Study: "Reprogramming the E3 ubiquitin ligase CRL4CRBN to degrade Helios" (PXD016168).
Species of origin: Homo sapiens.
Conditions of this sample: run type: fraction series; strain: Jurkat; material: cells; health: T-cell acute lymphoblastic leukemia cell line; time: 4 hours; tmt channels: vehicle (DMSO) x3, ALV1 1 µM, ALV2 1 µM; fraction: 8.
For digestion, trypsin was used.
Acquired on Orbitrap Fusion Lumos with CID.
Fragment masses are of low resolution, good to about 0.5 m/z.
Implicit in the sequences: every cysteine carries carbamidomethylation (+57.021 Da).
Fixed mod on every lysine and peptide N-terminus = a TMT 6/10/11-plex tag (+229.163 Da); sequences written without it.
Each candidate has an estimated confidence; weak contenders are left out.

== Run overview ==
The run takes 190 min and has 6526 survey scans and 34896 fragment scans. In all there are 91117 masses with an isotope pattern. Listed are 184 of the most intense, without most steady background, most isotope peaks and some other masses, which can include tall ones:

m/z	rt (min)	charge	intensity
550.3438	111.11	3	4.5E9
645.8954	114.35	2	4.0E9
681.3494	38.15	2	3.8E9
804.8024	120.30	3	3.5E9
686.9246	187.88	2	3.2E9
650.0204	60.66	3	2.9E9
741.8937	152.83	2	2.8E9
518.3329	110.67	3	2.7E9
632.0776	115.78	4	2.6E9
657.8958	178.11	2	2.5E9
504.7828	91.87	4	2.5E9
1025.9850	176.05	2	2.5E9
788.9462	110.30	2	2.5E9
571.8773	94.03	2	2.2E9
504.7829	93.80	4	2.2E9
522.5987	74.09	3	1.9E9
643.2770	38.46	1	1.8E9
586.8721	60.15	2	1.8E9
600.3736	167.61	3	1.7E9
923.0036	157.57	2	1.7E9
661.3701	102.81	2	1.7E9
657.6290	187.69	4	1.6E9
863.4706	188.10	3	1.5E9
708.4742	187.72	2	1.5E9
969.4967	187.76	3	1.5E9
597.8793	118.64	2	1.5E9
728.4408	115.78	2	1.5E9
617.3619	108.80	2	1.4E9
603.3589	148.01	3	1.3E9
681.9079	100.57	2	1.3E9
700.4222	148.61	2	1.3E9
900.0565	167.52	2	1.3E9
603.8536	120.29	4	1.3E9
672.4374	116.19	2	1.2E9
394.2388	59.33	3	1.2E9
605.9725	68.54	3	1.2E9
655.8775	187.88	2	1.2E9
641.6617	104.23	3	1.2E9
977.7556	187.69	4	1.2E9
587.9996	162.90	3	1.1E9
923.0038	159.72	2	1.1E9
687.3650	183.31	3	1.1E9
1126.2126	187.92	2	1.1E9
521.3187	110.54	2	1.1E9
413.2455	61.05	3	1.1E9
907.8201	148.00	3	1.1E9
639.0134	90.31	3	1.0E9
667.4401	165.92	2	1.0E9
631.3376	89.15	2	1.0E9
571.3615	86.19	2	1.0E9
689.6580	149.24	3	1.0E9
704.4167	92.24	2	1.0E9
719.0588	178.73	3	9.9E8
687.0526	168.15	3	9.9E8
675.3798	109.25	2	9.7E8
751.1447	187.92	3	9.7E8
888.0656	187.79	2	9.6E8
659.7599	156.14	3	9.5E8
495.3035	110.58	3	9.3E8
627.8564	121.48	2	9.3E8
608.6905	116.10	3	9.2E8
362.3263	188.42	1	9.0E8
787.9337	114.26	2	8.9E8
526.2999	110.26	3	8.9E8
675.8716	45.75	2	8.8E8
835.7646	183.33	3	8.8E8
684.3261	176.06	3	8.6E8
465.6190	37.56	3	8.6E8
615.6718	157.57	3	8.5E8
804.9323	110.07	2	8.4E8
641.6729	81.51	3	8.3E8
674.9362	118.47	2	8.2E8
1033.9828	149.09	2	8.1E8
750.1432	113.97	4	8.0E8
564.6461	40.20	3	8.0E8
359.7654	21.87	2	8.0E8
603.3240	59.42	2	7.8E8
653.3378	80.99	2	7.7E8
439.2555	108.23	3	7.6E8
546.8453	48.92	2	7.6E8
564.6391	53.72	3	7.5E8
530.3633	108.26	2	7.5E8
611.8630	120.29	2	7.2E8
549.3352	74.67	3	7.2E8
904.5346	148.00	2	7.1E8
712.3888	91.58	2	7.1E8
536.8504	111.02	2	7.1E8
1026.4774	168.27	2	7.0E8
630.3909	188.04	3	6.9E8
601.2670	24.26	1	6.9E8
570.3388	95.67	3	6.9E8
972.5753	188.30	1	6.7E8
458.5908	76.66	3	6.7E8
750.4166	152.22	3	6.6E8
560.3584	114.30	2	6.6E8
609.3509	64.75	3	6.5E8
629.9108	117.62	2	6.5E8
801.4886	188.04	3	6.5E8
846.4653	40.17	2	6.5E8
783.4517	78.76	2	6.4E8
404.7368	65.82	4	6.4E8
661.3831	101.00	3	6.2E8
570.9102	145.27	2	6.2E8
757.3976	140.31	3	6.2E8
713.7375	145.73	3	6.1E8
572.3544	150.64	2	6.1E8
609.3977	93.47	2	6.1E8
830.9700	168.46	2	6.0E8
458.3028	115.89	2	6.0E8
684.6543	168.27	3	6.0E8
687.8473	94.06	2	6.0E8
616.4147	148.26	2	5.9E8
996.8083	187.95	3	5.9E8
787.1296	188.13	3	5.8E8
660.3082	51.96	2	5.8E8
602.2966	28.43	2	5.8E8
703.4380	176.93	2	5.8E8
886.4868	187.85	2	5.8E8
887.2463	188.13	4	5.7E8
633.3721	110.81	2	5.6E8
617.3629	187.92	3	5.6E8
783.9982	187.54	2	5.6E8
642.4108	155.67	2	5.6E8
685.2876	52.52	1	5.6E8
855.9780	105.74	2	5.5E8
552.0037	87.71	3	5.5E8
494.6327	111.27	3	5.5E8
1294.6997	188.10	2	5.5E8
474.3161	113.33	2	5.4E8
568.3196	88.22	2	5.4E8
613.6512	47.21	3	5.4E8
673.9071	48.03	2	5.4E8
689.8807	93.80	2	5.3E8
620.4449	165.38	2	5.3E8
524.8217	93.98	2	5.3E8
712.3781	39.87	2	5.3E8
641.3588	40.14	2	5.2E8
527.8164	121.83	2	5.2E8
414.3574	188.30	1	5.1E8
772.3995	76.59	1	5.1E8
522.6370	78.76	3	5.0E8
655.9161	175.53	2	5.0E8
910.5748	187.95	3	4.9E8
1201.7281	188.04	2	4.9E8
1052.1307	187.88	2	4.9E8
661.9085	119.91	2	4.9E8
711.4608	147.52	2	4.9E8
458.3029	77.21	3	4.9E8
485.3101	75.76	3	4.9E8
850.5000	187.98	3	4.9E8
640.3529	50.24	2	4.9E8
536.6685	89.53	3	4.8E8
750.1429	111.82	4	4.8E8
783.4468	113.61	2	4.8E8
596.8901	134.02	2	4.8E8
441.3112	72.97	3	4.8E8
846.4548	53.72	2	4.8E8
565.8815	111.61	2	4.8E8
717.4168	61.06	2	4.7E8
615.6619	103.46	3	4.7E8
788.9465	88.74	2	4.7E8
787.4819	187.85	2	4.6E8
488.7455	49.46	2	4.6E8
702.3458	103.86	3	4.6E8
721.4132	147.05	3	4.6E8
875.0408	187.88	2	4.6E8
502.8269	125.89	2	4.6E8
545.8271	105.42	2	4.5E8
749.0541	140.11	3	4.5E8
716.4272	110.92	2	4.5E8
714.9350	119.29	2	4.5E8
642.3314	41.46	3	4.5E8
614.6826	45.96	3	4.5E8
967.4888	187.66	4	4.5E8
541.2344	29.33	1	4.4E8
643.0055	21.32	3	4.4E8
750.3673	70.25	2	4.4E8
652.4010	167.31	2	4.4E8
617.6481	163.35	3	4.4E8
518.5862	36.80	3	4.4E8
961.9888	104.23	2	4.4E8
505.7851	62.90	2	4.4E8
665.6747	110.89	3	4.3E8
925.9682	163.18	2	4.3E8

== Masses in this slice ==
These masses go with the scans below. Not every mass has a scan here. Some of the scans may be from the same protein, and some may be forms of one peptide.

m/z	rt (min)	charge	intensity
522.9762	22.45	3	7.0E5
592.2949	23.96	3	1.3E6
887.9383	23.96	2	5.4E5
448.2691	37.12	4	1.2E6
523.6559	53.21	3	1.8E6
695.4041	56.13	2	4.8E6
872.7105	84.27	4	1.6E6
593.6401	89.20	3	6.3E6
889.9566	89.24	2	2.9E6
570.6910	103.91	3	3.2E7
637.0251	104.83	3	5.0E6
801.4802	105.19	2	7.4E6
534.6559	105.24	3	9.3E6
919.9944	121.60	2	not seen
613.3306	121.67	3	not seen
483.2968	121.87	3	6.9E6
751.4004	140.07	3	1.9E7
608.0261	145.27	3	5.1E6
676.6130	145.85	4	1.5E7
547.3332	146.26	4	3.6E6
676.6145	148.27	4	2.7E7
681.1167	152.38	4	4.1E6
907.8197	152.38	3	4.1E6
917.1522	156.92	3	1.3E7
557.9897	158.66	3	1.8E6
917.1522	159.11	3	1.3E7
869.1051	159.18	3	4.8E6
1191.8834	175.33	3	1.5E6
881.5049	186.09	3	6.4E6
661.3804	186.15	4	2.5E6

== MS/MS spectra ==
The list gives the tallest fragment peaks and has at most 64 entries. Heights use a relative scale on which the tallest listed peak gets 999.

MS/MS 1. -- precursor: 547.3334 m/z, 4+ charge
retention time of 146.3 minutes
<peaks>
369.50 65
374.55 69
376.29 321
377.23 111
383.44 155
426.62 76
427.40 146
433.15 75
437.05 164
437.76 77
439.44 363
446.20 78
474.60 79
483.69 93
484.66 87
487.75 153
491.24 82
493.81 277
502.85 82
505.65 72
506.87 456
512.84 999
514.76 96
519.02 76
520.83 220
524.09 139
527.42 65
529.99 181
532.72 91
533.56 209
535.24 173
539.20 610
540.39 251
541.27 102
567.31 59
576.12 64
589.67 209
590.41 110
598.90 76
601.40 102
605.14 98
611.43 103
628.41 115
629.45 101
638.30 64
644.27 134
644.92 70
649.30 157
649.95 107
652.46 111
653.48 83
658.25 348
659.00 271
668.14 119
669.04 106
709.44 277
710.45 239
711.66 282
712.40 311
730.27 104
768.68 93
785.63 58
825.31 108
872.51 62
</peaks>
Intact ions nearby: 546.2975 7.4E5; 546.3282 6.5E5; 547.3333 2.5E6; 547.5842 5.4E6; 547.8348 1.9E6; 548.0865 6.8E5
Proposed sequence: LALTHSLVLHYGLYK
Assignment confidence: 99%
Source protein: Histone deacetylase 3 (HDAC3, O15379)
Peak identities:
  376.29 y1
  377.23 y1 13C
  383.44 b5^2
  527.42 b3
  539.20 y2
  540.39 y2 13C
  589.67 b9^2
  611.43 y8^2
  628.41 b4
  652.46 y3
  658.25 b10^2
  668.14 y9^2
  709.44 y4
  711.66 y10^2
  872.51 y5

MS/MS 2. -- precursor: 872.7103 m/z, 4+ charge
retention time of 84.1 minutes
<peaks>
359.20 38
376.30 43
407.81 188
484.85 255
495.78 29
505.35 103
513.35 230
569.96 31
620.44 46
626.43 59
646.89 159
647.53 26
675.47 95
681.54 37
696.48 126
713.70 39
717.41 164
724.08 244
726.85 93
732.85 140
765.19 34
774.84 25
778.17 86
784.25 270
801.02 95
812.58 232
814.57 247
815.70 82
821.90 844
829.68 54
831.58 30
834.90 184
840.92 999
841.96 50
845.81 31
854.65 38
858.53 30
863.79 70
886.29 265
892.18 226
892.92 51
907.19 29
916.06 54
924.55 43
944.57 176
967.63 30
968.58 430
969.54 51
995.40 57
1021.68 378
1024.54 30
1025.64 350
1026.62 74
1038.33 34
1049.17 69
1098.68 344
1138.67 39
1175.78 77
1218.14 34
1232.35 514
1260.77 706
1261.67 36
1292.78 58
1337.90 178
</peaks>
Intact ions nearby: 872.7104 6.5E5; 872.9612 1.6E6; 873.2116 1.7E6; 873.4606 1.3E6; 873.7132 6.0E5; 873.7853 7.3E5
Proposed sequence: GLECPALQHRPSPASGPGPGPGLGPGPPDEK
Assignment confidence: 99%
Source protein: Rho GTPase-activating protein 30 (ARHGAP30, Q7Z6I6)
Peak identities:
  376.30 y1
  407.81 y5^2
  484.85 y7^2
  505.35 y2
  513.35 y8^2
  569.96 y9^2
  620.44 y3
  646.89 y11^2
  696.48 b10^2
  717.41 y4
  724.08 y13^2
  732.85 b20^3
  784.25 b22^3
  801.02 y15^2
  814.57 y5
  815.70 y5 13C
  821.90 b23^3
  829.68 y16^2
  840.92 b24^3
  892.18 b26^3
  916.06 b15^2
  944.57 b16^2
  968.58 y7
  969.54 y7 13C
  1021.68 b18^2
  1025.64 y8
  1026.62 y8 13C
  1049.17 y21^2
  1098.68 b8 or b20^2
  1138.67 y9
  1175.78 b22^2
  1232.35 b23^2
  1260.77 b24^2
  1292.78 y11
  1337.90 b26^2

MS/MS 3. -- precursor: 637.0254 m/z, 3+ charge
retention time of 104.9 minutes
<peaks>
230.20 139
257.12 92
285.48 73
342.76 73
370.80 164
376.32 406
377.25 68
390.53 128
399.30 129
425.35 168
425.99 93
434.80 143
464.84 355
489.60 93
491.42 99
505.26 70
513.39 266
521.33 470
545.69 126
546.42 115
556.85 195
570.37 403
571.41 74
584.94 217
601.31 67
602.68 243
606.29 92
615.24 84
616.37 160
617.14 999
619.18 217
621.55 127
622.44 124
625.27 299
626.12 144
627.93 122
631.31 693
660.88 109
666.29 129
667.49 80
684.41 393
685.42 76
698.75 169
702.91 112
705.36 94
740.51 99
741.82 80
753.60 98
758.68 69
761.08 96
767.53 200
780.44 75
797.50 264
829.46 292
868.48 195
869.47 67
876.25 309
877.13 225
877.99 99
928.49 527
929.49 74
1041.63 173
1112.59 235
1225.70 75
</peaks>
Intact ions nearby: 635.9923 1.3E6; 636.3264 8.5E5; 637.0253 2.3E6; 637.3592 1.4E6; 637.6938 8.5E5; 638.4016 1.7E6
Proposed sequence: DYTGYVLALNGHK
Assignment confidence: 99%
Source protein: DnaJ homolog subfamily C member 16 (DNAJC16, Q9Y2G8)
Peak identities:
  342.76 y4^2
  376.32 y1
  377.25 y1 13C
  399.30 y5^2
  434.80 y6^2
  464.84 b6^2
  491.42 y7^2
  513.39 y2
  521.33 b7^2
  556.85 b8^2
  570.37 y3
  571.41 y3 13C
  631.31 precursor-18^3
  666.29 b4
  684.41 y4
  685.42 y4 13C
  698.75 b11^2
  767.53 b12^2
  780.44 y5-17
  797.50 y5
  829.46 b5
  868.48 y6
  869.47 y6 13C
  928.49 b6
  929.49 b6 13C
  1041.63 b7
  1112.59 b8
  1225.70 b9

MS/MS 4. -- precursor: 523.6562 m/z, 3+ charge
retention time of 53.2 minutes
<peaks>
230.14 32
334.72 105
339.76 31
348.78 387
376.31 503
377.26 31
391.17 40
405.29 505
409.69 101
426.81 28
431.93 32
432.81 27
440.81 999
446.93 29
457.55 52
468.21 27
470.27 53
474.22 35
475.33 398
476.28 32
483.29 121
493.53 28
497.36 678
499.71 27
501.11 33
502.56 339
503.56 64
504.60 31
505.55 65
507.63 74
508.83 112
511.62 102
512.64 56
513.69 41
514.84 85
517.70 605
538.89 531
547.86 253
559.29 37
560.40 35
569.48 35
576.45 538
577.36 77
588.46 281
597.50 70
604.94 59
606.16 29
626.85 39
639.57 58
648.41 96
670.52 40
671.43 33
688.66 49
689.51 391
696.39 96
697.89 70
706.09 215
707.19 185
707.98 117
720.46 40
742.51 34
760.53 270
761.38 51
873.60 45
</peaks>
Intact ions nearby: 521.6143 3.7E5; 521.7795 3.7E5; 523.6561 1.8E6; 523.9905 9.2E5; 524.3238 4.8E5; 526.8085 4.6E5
Proposed sequence: NNTHLALTVK
Assignment confidence: 99%
Source protein: Rap guanine nucleotide exchange factor 6 (RAPGEF6, Q8TEU7)
Peak identities:
  348.78 b4^2
  376.31 y1
  377.26 y1 13C
  405.29 b5^2
  440.81 b6^2
  475.33 y2
  476.28 y2 13C
  497.36 b7^2
  517.70 precursor-18^3
  538.89 b8-18^2
  559.29 b3
  576.45 y3
  577.36 y3 13C
  588.46 b9-18^2
  597.50 b9^2
  689.51 y4
  696.39 b4
  760.53 y5
  761.38 y5 13C
  873.60 y6

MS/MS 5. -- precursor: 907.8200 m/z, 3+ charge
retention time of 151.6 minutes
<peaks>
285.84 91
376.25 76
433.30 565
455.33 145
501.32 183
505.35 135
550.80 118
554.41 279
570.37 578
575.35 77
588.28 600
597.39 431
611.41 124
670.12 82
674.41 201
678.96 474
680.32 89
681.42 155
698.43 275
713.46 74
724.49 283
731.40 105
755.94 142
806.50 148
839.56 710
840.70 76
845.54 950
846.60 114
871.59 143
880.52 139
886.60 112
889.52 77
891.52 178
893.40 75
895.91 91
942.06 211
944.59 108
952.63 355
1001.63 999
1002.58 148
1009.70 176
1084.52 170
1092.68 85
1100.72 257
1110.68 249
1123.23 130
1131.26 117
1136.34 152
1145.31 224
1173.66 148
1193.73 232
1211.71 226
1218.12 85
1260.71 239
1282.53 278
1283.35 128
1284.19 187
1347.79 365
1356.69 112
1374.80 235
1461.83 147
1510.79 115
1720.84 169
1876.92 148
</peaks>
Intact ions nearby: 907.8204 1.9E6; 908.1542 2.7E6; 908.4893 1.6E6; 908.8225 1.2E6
Proposed sequence: GPAVGIDLGTTYSCVGVFQHGK
Assignment confidence: 99%
Source protein: Heat shock cognate 71 kDa protein (HSPA8, P11142)
Peak identities:
  285.84 y3^2
  376.25 y1
  433.30 y2
  455.33 b3
  501.32 y7^2
  505.35 b9^2
  550.80 y8^2
  554.41 b4
  570.37 y3
  597.39 b11-18^2
  611.41 b5
  674.41 y10^2
  678.96 b12-18^2
  681.42 y4-17
  698.43 y4
  724.49 b6
  731.40 b13^2
  755.94 y11^2
  806.50 y12^2
  839.56 b7
  840.70 b7 13C
  845.54 y5
  846.60 y5 13C
  880.52 b16-18^2
  889.52 b16^2
  942.06 y15^2
  944.59 y6
  952.63 b8
  1001.63 y7
  1002.58 y7 13C
  1009.70 b9
  1084.52 y18^2
  1092.68 b10-18
  1100.72 y8
  1110.68 b10
  1136.34 b20-18^2
  1145.31 b20^2
  1173.66 b21^2
  1193.73 b11-18
  1211.71 b11
  1218.12 y21^2
  1260.71 y9
  1347.79 y10
  1374.80 b12
  1461.83 b13
  1510.79 y11
  1720.84 b15
  1876.92 b17

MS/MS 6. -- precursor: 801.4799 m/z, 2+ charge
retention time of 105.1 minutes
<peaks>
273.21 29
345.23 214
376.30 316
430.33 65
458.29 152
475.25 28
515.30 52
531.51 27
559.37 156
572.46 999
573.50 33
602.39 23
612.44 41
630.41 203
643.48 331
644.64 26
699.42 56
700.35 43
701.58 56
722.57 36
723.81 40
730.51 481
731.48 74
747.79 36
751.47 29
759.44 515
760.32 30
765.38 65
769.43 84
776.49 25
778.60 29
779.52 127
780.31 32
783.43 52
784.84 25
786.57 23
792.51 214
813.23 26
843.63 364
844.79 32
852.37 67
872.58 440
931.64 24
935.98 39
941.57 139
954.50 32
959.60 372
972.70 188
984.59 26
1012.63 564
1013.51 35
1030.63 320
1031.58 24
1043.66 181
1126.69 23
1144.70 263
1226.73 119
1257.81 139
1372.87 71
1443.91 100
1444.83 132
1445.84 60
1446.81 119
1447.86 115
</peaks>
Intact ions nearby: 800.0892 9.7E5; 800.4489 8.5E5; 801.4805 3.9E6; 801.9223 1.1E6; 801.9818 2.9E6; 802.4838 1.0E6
Proposed sequence: DITAELSAPVK
Assignment confidence: 99%
Source protein: Aftiphilin (AFTPH, Q6ULP2)
Peak identities:
  345.23 b1
  376.30 y1
  430.33 a2
  458.29 b2
  475.25 y2
  531.51 a3
  559.37 b3
  572.46 y3
  573.50 y3 13C
  602.39 a4
  612.44 b4-18
  630.41 b4
  643.48 y4
  644.64 y4 13C
  730.51 y5
  759.44 b5
  760.32 b5 13C
  792.51 precursor-18^2
  843.63 y6
  844.79 y6 13C
  872.58 b6
  931.64 a7
  941.57 b7-18
  959.60 b7
  972.70 y7
  1012.63 b8-18
  1013.51 b8-18 13C
  1030.63 b8
  1031.58 b8 13C
  1043.66 y8
  1126.69 y9-18
  1144.70 y9
  1226.73 b10
  1257.81 y10

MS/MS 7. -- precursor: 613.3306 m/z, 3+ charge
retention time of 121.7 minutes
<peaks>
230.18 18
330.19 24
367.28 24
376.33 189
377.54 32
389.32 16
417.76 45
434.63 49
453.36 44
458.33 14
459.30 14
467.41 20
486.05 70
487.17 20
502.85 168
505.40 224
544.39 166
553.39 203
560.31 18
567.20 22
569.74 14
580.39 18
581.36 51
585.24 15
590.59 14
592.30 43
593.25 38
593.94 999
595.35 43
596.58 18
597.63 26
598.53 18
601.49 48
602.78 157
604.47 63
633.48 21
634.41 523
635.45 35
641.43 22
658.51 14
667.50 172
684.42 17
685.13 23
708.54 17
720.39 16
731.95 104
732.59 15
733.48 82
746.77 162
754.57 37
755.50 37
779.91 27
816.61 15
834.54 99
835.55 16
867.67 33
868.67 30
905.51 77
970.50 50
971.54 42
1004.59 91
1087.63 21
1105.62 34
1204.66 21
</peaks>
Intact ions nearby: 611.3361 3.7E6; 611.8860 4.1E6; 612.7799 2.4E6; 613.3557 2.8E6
Proposed sequence: MPDFGQVTVEEK
Assignment confidence: 99%
Source protein: Zinc finger protein 3 (ZNF3, P17036)
Peak identities:
  367.28 y4^2
  376.33 y1
  417.76 y5^2
  453.36 b6^2
  458.33 b2
  467.41 y6^2
  502.85 b7^2
  505.40 y2
  544.39 b8-18^2
  553.39 b8^2
  593.94 b9-18^2
  602.78 b9^2
  633.48 y9^2
  634.41 y3
  635.45 y3 13C
  667.50 b10^2
  720.39 b4
  731.95 b11^2
  733.48 y4
  834.54 y5
  835.55 y5 13C
  905.51 b6
  1004.59 b7
  1087.63 b8-18
  1105.62 b8
  1204.66 b9

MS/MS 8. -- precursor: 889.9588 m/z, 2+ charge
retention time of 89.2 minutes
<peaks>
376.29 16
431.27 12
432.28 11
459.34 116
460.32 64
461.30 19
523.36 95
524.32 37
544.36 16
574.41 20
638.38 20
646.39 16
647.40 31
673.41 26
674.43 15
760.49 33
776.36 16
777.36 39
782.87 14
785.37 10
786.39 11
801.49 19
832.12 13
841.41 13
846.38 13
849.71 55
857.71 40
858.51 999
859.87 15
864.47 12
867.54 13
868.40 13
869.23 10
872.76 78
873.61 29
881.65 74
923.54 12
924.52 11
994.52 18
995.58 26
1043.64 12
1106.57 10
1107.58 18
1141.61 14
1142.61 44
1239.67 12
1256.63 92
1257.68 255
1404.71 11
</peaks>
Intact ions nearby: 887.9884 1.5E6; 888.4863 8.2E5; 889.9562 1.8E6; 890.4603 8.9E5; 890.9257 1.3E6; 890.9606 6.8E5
Proposed sequence: NSLESYAFN(deam)M(ox)K
Assignment confidence: 90%
Source protein: Heat shock cognate 71 kDa protein (HSPA8, P11142)
Peak identities:
  376.29 y1
  523.36 y2
  524.32 y2 13C
  638.38 y3
  673.41 b4
  760.49 b5
  923.54 b6
  994.52 b7
  1141.61 b8
  1256.63 b9

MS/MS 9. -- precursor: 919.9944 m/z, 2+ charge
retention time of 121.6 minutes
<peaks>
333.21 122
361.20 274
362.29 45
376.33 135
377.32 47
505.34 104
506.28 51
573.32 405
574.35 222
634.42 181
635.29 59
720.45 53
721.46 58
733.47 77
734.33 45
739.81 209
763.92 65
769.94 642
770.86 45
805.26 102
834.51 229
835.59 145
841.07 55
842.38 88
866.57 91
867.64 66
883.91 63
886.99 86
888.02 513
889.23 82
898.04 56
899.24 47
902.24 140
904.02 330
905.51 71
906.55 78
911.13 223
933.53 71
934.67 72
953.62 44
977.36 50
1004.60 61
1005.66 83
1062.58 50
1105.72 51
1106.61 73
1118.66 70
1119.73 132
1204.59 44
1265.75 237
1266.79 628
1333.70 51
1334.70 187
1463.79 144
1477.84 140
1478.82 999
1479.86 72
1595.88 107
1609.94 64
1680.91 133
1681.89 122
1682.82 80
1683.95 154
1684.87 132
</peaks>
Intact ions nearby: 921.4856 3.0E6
Proposed sequence: MPDFGQVTVEEK via the M+1 peak
Assignment confidence: 99%
Source protein: Zinc finger protein 3 (ZNF3, P17036)
Peak identities:
  333.21 a1
  361.20 b1
  362.29 b1 13C
  376.33 y1
  377.32 y1 13C
  505.34 y2
  573.32 b3
  634.42 y3
  635.29 y3 13C
  720.45 b4
  733.47 y4
  734.33 y4 13C
  834.51 y5
  835.59 y5 13C
  905.51 b6
  933.53 y6
  1004.60 b7
  1105.72 b8
  1118.66 y8
  1204.59 b9
  1265.75 y9
  1333.70 b10
  1477.84 y11

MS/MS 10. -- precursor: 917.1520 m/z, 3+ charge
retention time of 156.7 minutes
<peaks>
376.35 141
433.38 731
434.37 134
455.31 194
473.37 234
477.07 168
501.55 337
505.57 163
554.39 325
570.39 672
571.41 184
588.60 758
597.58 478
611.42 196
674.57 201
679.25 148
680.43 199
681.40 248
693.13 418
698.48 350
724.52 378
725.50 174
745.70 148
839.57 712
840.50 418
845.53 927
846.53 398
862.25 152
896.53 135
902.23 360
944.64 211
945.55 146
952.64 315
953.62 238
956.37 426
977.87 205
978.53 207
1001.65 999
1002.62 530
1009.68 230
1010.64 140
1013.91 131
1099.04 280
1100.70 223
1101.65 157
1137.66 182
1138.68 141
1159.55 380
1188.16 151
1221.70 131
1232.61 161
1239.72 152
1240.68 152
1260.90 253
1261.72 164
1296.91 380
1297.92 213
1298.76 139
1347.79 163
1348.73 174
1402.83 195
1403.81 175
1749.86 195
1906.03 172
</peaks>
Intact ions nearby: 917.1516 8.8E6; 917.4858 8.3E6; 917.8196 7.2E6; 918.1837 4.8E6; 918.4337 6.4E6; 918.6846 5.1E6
Against scan 5, the neutral mass is about 28.00 Da heavier. Recurring here: that scan's y4, y5, y6, y7, y7^2, y8, y10 and y10^2. Moved by the same mass, divided by the ion's charge: that scan's b11 to 1239.72, b12 to 1402.83, b13^2 to 745.70, b20^2 to 1159.55, y15^2 to 956.37.
Proposed sequence: GPAVGIDLGT(fo)TYSCVGVFQHGK
Assignment confidence: 70%
Runners-up: GPAVGIDLGTT(fo)YSCVGVFQHGK [20%]
Localization is not certain.
Source protein: Heat shock cognate 71 kDa protein (HSPA8, P11142)
Peak identities for the leading candidate:
  376.35 y1
  433.38 y2
  434.37 y2 13C
  455.31 b3
  477.07 b8^2
  501.55 y7^2
  505.57 b9^2
  554.39 b4
  570.39 y3
  571.41 y3 13C
  611.42 b5
  674.57 y10^2
  680.43 y4-18
  681.40 y4-17
  693.13 b12-18^2
  698.48 y4
  724.52 b6
  725.50 b6 13C
  745.70 b13^2
  839.57 b7
  840.50 b7 13C
  845.53 y5
  846.53 y5 13C
  944.64 y6
  945.55 y6 13C
  952.64 b8
  953.62 b8 13C
  956.37 y15^2
  1001.65 y7
  1002.62 y7 13C
  1009.68 b9
  1010.64 b9 13C
  1013.91 y16^2
  1099.04 y18^2
  1100.70 y8
  1101.65 y8 13C
  1159.55 b20^2
  1221.70 b11-18
  1232.61 y21^2
  1239.72 b11
  1347.79 y10
  1402.83 b12
  1403.81 b12 13C

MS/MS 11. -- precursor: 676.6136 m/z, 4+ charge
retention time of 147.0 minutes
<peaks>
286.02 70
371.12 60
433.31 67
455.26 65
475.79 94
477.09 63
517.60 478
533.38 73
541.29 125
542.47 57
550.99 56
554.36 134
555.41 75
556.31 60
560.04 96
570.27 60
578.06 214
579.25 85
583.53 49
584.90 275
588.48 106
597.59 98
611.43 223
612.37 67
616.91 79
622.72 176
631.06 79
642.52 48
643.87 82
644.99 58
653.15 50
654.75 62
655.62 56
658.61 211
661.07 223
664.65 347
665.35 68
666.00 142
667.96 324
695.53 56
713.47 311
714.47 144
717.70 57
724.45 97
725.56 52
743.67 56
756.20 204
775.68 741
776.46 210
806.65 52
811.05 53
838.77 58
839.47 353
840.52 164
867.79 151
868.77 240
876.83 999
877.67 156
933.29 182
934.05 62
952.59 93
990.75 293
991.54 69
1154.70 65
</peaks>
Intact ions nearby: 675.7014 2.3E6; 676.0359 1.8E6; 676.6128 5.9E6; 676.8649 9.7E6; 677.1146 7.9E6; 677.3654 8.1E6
Proposed sequence: GPAVGIDLGT(-h2o)TYSCVGVFQHGK
Assignment confidence: 35%
Runners-up: GPAVGIDLGTTYS(-h2o)CVGVFQHGK [25%]; GPAVGIDLGTT(-h2o)YSCVGVFQHGK [25%]
Localization is not certain.
Source protein: Heat shock cognate 71 kDa protein (HSPA8, P11142)
Peak identities for the leading candidate:
  433.31 y2
  455.26 b3
  550.99 y8^2
  554.36 b4
  570.27 y3
  584.90 y14^3
  588.48 b11-18^2
  597.59 b11^2
  611.43 b5
  612.37 b5 13C
  622.72 y15^3
  631.06 y9^2
  661.07 y16^3
  713.47 b13-18^2
  724.45 b6
  725.56 b6 13C
  756.20 y11^2
  839.47 b7
  840.52 b7 13C
  876.83 y14^2
  933.29 y15^2
  952.59 b8
  990.75 y16^2

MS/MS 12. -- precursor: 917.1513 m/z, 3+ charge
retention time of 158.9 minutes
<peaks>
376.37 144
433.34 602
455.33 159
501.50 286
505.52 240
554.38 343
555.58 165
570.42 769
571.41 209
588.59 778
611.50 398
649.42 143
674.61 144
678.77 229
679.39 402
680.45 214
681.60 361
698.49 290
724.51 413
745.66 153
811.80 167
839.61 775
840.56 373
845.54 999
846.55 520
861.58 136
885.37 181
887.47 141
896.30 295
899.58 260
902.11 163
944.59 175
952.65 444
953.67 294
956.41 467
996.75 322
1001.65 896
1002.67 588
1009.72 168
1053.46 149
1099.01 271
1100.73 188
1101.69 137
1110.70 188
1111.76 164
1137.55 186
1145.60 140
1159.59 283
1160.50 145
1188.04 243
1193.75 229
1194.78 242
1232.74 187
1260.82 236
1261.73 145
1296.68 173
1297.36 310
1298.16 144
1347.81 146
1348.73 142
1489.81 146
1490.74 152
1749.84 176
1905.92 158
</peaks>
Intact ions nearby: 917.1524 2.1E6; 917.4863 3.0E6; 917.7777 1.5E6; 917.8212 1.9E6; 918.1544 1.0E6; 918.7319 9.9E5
Relative to scan 5, this peptide measures about 27.99 Da heavier. The peaks in common include scan 5's y5, y6, y7, y7^2, y8, y9, y10 and y10^2. Moved by the same mass, divided by the ion's charge: that scan's b13 to 1489.81, b13^2 to 745.66, b21^2 to 1188.04, y15^2 to 956.41, y18^2 to 1099.01.
Proposed sequence: GPAVGIDLGTT(fo)YSCVGVFQHGK
Assignment confidence: 60%
Runners-up: GPAVGIDLGTTYS(fo)CVGVFQHGK [15%]; GPAVGIDLGT(fo)TYSCVGVFQHGK [15%]
Localization is not certain.
Source protein: Heat shock cognate 71 kDa protein (HSPA8, P11142)
Peak identities for the leading candidate:
  376.37 y1
  433.34 y2
  455.33 b3
  501.50 y7^2
  505.52 b9^2
  554.38 b4
  570.42 y3
  571.41 y3 13C
  611.50 b5 or b11-18^2
  674.61 y10^2
  698.49 y4
  724.51 b6
  745.66 b13^2
  839.61 b7
  840.56 b7 13C
  845.54 y5
  846.55 y5 13C
  899.58 y14^2
  944.59 y6
  952.65 b8
  953.67 b8 13C
  956.41 y15^2
  1001.65 y7
  1002.67 y7 13C
  1009.72 b9
  1099.01 y18^2
  1100.73 y8
  1101.69 y8 13C
  1110.70 b10
  1111.76 b10 13C
  1188.04 b21^2
  1260.82 y9
  1261.73 y9 13C
  1347.81 y10
  1348.73 y10 13C
  1489.81 b13
  1490.74 b13 13C

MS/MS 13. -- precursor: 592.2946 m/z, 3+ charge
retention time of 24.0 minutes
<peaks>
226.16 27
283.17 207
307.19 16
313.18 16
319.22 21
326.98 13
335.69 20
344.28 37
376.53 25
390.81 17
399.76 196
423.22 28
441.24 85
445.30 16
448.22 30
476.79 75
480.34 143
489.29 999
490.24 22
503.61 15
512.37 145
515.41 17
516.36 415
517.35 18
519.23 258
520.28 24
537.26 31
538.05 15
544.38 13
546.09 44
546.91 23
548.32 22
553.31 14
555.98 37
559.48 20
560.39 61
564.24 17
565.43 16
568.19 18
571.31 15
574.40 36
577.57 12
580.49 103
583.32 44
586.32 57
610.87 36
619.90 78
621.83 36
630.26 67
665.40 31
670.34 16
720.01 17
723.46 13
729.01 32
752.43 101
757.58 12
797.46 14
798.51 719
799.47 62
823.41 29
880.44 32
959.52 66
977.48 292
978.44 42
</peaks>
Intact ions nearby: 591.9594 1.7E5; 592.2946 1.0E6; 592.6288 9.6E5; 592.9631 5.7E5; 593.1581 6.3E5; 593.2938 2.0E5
Proposed sequence: SQAPGQPGASQW(diox)GSR
Assignment confidence: 90%
Source protein: DAZ-associated protein 1 (DAZAP1, Q96EP5)
Peak identities:
  319.22 y3
  399.76 b6^2
  476.79 b8^2
  480.34 y9-18^2
  489.29 y9^2
  512.37 b9^2
  516.36 b3
  517.35 b3 13C
  519.23 y4-18
  537.26 y4
  555.98 b10^2
  619.90 b11^2
  630.26 y12^2
  665.40 y5
  729.01 b12^2
  752.43 y6
  798.51 b6
  799.47 b6 13C
  823.41 y7
  880.44 y8
  959.52 y9-18
  977.48 y9
  978.44 y9 13C

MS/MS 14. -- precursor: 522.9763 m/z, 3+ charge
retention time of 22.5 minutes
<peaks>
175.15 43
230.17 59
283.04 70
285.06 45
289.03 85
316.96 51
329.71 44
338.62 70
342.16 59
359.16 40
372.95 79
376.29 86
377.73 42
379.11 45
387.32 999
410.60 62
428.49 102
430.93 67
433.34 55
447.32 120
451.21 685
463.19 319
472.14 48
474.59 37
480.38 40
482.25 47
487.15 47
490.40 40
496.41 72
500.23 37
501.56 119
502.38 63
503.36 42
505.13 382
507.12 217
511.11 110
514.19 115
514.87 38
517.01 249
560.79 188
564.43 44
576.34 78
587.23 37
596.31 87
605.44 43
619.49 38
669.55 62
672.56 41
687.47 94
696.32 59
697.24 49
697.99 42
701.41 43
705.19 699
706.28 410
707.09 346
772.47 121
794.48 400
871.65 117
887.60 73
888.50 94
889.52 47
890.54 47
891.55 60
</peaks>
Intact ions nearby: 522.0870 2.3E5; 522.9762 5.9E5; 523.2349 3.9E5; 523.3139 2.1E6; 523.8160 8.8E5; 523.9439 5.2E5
Proposed sequence: KADSMEAK
Assignment confidence: 99%
Source protein: Rho GTPase-activating protein 30 (ARHGAP30, Q7Z6I6)
Peak identities:
  289.03 y3^2
  376.29 y1
  387.32 b3^2
  430.93 b4^2
  447.32 y2
  496.41 b5^2
  517.01 precursor-18^3
  560.79 b6^2
  576.34 y3
  596.31 b7^2
  794.48 y5

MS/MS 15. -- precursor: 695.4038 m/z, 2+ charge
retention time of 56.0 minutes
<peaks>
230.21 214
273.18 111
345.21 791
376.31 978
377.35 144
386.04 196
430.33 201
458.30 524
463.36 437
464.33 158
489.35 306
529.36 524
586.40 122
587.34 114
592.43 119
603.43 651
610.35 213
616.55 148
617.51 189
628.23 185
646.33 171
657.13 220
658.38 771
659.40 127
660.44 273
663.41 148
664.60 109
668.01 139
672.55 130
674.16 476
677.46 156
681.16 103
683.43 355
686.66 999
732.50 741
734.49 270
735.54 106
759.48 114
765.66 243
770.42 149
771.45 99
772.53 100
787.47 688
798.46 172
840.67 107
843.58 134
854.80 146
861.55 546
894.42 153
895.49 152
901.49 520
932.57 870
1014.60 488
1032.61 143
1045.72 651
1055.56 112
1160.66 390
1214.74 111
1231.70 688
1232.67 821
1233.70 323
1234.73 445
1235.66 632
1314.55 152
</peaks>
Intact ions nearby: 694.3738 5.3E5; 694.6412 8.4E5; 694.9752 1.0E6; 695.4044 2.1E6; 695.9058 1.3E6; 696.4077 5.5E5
Proposed sequence: DLAEENLK
Assignment confidence: 99%
Source protein: Inositol 1,4,5-triphosphate receptor associated 2 (IRAG2, Q12912)
Peak identities:
  345.21 b1
  376.31 y1
  377.35 y1 13C
  430.33 a2
  458.30 b2
  489.35 y2
  529.36 b3
  586.40 y3-17
  603.43 y3
  658.38 b4
  659.40 b4 13C
  686.66 precursor-18^2
  732.50 y4
  759.48 a5
  787.47 b5
  861.55 y5
  901.49 b6
  932.57 y6
  1014.60 b7
  1045.72 y7

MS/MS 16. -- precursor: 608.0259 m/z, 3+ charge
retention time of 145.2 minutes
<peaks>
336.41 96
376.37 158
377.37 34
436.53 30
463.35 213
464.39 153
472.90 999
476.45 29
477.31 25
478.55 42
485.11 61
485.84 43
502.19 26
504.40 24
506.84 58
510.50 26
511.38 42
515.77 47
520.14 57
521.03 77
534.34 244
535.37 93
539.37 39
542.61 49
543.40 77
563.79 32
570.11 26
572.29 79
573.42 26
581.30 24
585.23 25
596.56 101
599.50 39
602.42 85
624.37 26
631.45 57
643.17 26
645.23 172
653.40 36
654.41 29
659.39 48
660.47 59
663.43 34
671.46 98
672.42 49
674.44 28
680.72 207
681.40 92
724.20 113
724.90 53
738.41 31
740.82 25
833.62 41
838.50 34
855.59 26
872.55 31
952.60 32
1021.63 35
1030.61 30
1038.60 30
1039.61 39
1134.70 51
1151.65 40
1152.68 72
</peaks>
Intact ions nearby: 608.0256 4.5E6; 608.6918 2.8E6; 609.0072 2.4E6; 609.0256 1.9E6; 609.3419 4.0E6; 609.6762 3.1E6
Proposed sequence: IFFNSLSLHASK
Assignment confidence: 99%
Source protein: Conserved oligomeric Golgi complex subunit 6 (COG6, Q9Y2V7)
Peak identities:
  336.41 y4^2
  376.37 y1
  377.37 y1 13C
  436.53 y6^2
  463.35 y2
  534.34 y3
  535.37 y3 13C
  602.42 precursor-18^3
  645.23 b9^2
  653.40 y4-18
  671.46 y4
  672.42 y4 13C
  680.72 b10^2
  724.20 b11^2
  838.50 b5
  1038.60 b7
  1151.65 b8

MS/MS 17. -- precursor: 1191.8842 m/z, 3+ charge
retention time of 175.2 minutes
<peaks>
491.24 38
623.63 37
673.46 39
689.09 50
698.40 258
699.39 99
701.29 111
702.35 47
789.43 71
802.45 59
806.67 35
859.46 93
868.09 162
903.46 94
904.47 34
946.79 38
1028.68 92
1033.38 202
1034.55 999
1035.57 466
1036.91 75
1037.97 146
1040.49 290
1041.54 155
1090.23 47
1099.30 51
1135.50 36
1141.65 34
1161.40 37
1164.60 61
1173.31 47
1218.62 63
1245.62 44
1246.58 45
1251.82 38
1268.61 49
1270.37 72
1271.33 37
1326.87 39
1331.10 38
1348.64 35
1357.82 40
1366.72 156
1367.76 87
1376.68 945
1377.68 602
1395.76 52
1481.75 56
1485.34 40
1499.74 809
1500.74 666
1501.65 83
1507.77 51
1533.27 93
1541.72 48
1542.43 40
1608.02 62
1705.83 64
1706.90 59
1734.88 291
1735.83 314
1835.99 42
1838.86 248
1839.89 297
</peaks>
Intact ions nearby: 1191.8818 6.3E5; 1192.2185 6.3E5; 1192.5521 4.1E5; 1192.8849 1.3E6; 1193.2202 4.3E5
Proposed sequence: LYQS(-h2o)AGGM(ox)PGGMPGGFPGGGAPPSGGASSGPTIEEVD
Assignment confidence: 35%
Source protein: Heat shock cognate 71 kDa protein (HSPA8, P11142), if the peptide is right
Peak identities:
  491.24 y4
  802.45 y7
  859.46 y8
  1033.38 y10
  1037.97 b21^2
  1218.62 y13
  1246.58 b11
  1481.75 y16-18
  1499.74 y16
  1500.74 y16 13C
  1533.27 b33-18^2
  1542.43 b33^2
  1838.86 y21
  1839.89 y21 13C

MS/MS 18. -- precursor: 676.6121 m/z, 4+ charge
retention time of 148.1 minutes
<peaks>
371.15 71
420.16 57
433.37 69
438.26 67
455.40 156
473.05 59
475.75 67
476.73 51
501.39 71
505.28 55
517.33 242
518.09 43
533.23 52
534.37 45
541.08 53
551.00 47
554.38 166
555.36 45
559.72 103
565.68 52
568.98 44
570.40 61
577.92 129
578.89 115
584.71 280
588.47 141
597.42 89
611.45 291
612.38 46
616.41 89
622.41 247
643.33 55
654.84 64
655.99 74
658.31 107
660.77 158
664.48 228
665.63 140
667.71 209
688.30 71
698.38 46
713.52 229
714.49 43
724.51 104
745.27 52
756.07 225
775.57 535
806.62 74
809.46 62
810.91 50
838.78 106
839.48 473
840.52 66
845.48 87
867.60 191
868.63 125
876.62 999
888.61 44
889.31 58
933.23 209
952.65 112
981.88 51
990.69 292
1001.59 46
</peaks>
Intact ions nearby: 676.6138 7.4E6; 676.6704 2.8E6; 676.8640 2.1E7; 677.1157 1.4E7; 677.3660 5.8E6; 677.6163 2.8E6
Proposed sequence: GPAVGIDLGT(-h2o)TYSCVGVFQHGK
Assignment confidence: 45%
Runners-up: GPAVGIDLGTT(-h2o)YSCVGVFQHGK [30%]; GPAVGIDLGTTYS(-h2o)CVGVFQHGK [10%]
Localization is not certain.
Source protein: Heat shock cognate 71 kDa protein (HSPA8, P11142)
Peak identities for the leading candidate:
  433.37 y2
  455.40 b3
  501.39 y7^2
  554.38 b4
  555.36 b4 13C
  570.40 y3
  584.71 y14^3
  588.47 b11-18^2
  597.42 b11^2
  611.45 b5
  612.38 b5 13C
  660.77 y16^3
  713.52 b13-18^2
  724.51 b6
  756.07 y11^2
  839.48 b7
  840.52 b7 13C
  845.48 y5
  867.60 y14-18^2
  876.62 y14^2
  933.23 y15^2
  952.65 b8
  990.69 y16^2
  1001.59 y7

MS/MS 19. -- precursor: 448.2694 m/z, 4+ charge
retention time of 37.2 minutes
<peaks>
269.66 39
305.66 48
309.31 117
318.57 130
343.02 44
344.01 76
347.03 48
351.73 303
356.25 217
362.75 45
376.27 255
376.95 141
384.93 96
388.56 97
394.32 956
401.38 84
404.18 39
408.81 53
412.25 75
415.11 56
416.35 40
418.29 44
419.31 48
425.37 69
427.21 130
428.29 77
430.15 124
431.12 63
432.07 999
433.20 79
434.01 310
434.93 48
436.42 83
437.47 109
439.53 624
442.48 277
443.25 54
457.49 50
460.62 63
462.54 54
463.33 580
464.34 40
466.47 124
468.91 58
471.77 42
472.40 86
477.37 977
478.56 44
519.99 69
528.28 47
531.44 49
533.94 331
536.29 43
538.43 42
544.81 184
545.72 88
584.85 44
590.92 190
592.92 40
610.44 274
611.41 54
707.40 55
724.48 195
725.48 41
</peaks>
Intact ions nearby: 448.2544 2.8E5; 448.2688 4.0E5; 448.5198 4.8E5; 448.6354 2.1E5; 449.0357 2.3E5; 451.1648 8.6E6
Proposed sequence: KDNHLNFSK
Assignment confidence: 99%
Source protein: Intersectin-2 (ITSN2, Q9NZM3)
Peak identities:
  351.73 b2^2
  376.27 y1
  394.32 b6^3
  463.33 y2
  464.34 y2 13C
  472.40 b8^3
  477.37 b4^2
  533.94 b5^2
  544.81 y7^2
  590.92 b6^2
  610.44 y3
  611.41 y3 13C
  724.48 y4
  725.48 y4 13C

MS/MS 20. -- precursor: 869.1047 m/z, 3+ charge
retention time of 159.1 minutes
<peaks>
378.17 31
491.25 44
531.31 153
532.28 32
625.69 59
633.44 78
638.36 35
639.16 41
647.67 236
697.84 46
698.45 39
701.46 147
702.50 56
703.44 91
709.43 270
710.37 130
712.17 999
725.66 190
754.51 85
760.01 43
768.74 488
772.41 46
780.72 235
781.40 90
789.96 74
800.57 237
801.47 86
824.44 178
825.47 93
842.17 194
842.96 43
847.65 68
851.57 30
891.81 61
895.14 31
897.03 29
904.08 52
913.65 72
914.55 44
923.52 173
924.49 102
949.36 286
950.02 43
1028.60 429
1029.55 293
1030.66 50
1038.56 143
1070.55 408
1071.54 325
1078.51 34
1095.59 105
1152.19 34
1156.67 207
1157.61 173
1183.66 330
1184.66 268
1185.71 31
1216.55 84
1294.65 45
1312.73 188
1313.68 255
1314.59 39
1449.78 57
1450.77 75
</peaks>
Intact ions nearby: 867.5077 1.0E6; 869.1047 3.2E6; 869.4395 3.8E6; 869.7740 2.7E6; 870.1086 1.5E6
Proposed sequence: DADGLVIDQHEIFVDYELER
Assignment confidence: 99%
Source protein: U11/U12 small nuclear ribonucleoprotein 35 kDa protein (SNRNP35, Q16560)
Peak identities:
  531.31 b3
  532.28 b3 13C
  638.36 b10-18^2
  647.67 b10^2
  701.46 b5
  702.50 b5 13C
  709.43 y5
  710.37 y5 13C
  712.17 b11^2
  725.66 y11^2
  754.51 y19^3
  768.74 b12^2
  800.57 b6
  801.47 b6 13C
  824.44 y6
  825.47 y6 13C
  842.17 b13^2
  891.81 b14^2
  913.65 b7
  914.55 b7 13C
  923.52 y7
  924.49 y7 13C
  949.36 b15^2
  1028.60 b8
  1029.55 b8 13C
  1070.55 y8
  1071.54 y8 13C
  1156.67 b9
  1157.61 b9 13C
  1183.66 y9
  1184.66 y9 13C
  1216.55 b19^2
  1294.65 y10-18
  1312.73 y10
  1449.78 y11

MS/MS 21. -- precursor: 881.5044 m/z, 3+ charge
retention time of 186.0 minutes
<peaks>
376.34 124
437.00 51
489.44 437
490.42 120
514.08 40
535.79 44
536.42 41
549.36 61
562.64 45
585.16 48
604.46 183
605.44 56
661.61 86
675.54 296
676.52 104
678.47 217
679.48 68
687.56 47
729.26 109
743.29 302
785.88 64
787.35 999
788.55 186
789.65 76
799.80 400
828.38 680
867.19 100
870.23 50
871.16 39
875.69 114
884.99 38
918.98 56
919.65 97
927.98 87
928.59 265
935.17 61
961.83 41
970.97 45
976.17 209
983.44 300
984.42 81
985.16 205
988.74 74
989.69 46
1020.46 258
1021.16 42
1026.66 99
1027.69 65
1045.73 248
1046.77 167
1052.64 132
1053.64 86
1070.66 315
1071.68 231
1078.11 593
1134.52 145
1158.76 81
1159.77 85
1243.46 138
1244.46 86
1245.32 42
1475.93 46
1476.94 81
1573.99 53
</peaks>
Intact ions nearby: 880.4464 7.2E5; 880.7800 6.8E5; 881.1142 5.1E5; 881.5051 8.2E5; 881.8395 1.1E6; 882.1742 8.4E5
Proposed sequence: YREPPPTPPGYLGISLADLK
Assignment confidence: 99%
Source protein: Rap guanine nucleotide exchange factor 6 (RAPGEF6, Q8TEU7)
Peak identities:
  376.34 y1
  437.00 b5^2
  489.44 y2
  490.42 y2 13C
  535.79 b7^2
  549.36 b2
  604.46 y3
  605.44 y3 13C
  661.61 y10^2 or b10^2
  675.54 y4
  676.52 y4 13C
  678.47 b3
  679.48 b3 13C
  743.29 b11^2
  787.35 y13^2
  788.55 y5
  789.65 y5 13C
  799.80 b12^2
  828.38 b13^2
  918.98 b15-18^2
  927.98 b15^2
  983.44 y17^2
  988.74 y7
  989.69 y7 13C
  1020.46 b17^2
  1045.73 y8
  1046.77 y8 13C
  1052.64 b7-18
  1070.66 b7
  1071.68 b7 13C
  1134.52 b19^2
  1158.76 y9
  1475.93 y12

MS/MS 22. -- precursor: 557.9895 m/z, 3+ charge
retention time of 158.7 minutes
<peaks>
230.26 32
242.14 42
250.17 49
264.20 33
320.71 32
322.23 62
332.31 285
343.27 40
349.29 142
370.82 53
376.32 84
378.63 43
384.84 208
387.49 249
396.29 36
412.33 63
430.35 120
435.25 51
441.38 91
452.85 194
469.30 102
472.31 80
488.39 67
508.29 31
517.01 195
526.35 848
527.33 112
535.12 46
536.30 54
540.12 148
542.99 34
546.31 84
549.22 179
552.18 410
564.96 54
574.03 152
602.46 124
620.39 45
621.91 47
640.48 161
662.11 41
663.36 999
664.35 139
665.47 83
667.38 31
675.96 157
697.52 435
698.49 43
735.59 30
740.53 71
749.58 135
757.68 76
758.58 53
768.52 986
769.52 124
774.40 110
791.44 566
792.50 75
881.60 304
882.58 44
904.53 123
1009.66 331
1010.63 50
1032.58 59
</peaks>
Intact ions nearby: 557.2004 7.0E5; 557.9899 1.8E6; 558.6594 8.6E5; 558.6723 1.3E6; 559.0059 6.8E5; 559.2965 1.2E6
Proposed sequence: ISPLGALQHGFFR
Assignment confidence: 99%
Source protein: Dual specificity tyrosine-phosphorylation-regulated kinase 1B (DYRK1B, Q9Y463)
Peak identities:
  322.23 y2
  332.31 y5^2
  343.27 b1
  349.29 b5^2
  384.84 b6^2
  396.29 y6^2
  412.33 b2-18
  430.35 b2
  441.38 b7^2
  452.85 y7^2
  469.30 y3
  488.39 y8^2
  517.01 y9^2
  526.35 y4
  552.18 precursor-18^3
  574.03 b9^2
  602.46 b10^2
  621.91 y11^2
  640.48 b4
  663.36 y5
  664.35 y5 13C
  675.96 b11^2
  697.52 b5
  698.49 b5 13C
  749.58 b12^2
  768.52 b6
  769.52 b6 13C
  774.40 y6-17
  791.44 y6
  792.50 y6 13C
  881.60 b7
  882.58 b7 13C
  904.53 y7
  1009.66 b8
  1010.63 b8 13C
  1032.58 y9

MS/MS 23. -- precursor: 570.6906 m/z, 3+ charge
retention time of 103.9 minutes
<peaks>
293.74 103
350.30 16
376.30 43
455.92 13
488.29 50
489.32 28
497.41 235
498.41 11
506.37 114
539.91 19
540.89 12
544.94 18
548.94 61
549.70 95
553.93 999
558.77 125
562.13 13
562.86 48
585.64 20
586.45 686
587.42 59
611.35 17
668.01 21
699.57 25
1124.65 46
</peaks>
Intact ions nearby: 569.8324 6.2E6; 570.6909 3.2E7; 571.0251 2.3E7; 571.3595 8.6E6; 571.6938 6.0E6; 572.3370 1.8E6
Proposed sequence: HLLETSTLPIK
Assignment confidence: 99%
Source protein: Aftiphilin (AFTPH, Q6ULP2)
Peak identities:
  293.74 y3^2
  376.30 y1
  497.41 b7-18^2
  506.37 b7^2
  553.93 b8-18^2
  562.86 b8^2
  586.45 y3
  587.42 y3 13C
  668.01 b10^2
  699.57 y4
  1124.65 b8

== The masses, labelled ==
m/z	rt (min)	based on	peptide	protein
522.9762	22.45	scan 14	KADSMEAK	ARHGAP30
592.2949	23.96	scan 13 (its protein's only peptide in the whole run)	SQAPGQPGASQW(diox)GSR	DAZAP1 (rests on one peptide)
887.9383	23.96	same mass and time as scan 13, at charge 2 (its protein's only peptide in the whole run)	SQAPGQPGASQW(diox)GSR	DAZAP1 (rests on one peptide)
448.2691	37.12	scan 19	KDNHLNFSK	ITSN2
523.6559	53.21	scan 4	NNTHLALTVK	RAPGEF6
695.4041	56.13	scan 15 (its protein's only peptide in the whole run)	DLAEENLK	IRAG2 (rests on one peptide)
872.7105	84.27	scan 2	GLECPALQHRPSPASGPGPGPGLGPGPPDEK	ARHGAP30
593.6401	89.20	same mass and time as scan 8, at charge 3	NSLESYAFN(deam)M(ox)K	HSPA8
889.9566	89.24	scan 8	NSLESYAFN(deam)M(ox)K	HSPA8
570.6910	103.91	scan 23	HLLETSTLPIK	AFTPH
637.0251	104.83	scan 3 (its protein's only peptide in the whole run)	DYTGYVLALNGHK	DNAJC16 (rests on one peptide)
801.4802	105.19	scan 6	DITAELSAPVK	AFTPH
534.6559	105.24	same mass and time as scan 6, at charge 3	DITAELSAPVK	AFTPH
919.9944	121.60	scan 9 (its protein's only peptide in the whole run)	MPDFGQVTVEEK via the M+1 peak	ZNF3 (rests on one peptide)
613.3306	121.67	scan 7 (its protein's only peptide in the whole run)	MPDFGQVTVEEK	ZNF3 (rests on one peptide)
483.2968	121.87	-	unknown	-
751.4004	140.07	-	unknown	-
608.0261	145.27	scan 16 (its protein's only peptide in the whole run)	IFFNSLSLHASK	COG6 (rests on one peptide)
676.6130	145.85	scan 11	GPAVGIDLGT(-h2o)TYSCVGVFQHGK (site uncertain)	HSPA8
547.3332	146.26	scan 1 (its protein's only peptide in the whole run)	LALTHSLVLHYGLYK	HDAC3 (rests on one peptide)
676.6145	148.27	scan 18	GPAVGIDLGT(-h2o)TYSCVGVFQHGK (site uncertain)	HSPA8
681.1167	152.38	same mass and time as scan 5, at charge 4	GPAVGIDLGTTYSCVGVFQHGK	HSPA8
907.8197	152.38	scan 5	GPAVGIDLGTTYSCVGVFQHGK	HSPA8
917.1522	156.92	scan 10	GPAVGIDLGT(fo)TYSCVGVFQHGK (site uncertain)	HSPA8
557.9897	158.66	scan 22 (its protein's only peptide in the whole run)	ISPLGALQHGFFR	DYRK1B (rests on one peptide)
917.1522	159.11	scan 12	GPAVGIDLGTT(fo)YSCVGVFQHGK (site uncertain)	HSPA8
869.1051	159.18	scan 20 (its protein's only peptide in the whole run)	DADGLVIDQHEIFVDYELER	SNRNP35 (rests on one peptide)
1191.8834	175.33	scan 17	LYQS(-h2o)AGGM(ox)PGGMPGGFPGGGAPPSGGASSGPTIEEVD (only a guess)	HSPA8, if the peptide is right
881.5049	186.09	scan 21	YREPPPTPPGYLGISLADLK	RAPGEF6
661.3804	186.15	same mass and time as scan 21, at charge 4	YREPPPTPPGYLGISLADLK	RAPGEF6

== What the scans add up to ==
- Scans 2 and 14: 2 peptides of Rho GTPase-activating protein 30 (ARHGAP30, Q7Z6I6). These scans cover residues 446-476 and 725-732 of its 1101 residues.
- Scans 4 and 21: 2 peptides of Rap guanine nucleotide exchange factor 6 (RAPGEF6, Q8TEU7). These scans cover residues 600-609 and 1501-1520 of its 1601 residues.
- Scans 5, 8, 10, 11, 12 and 18: 2 peptides of Heat shock cognate 71 kDa protein (HSPA8, P11142). These scans cover residues 4-25 and 540-550 of its 646 residues. Scan 17 may belong here too.
- Scans 6 and 23: 2 peptides of Aftiphilin (AFTPH, Q6ULP2). These scans cover residues 91-101 and 677-687 of its 936 residues.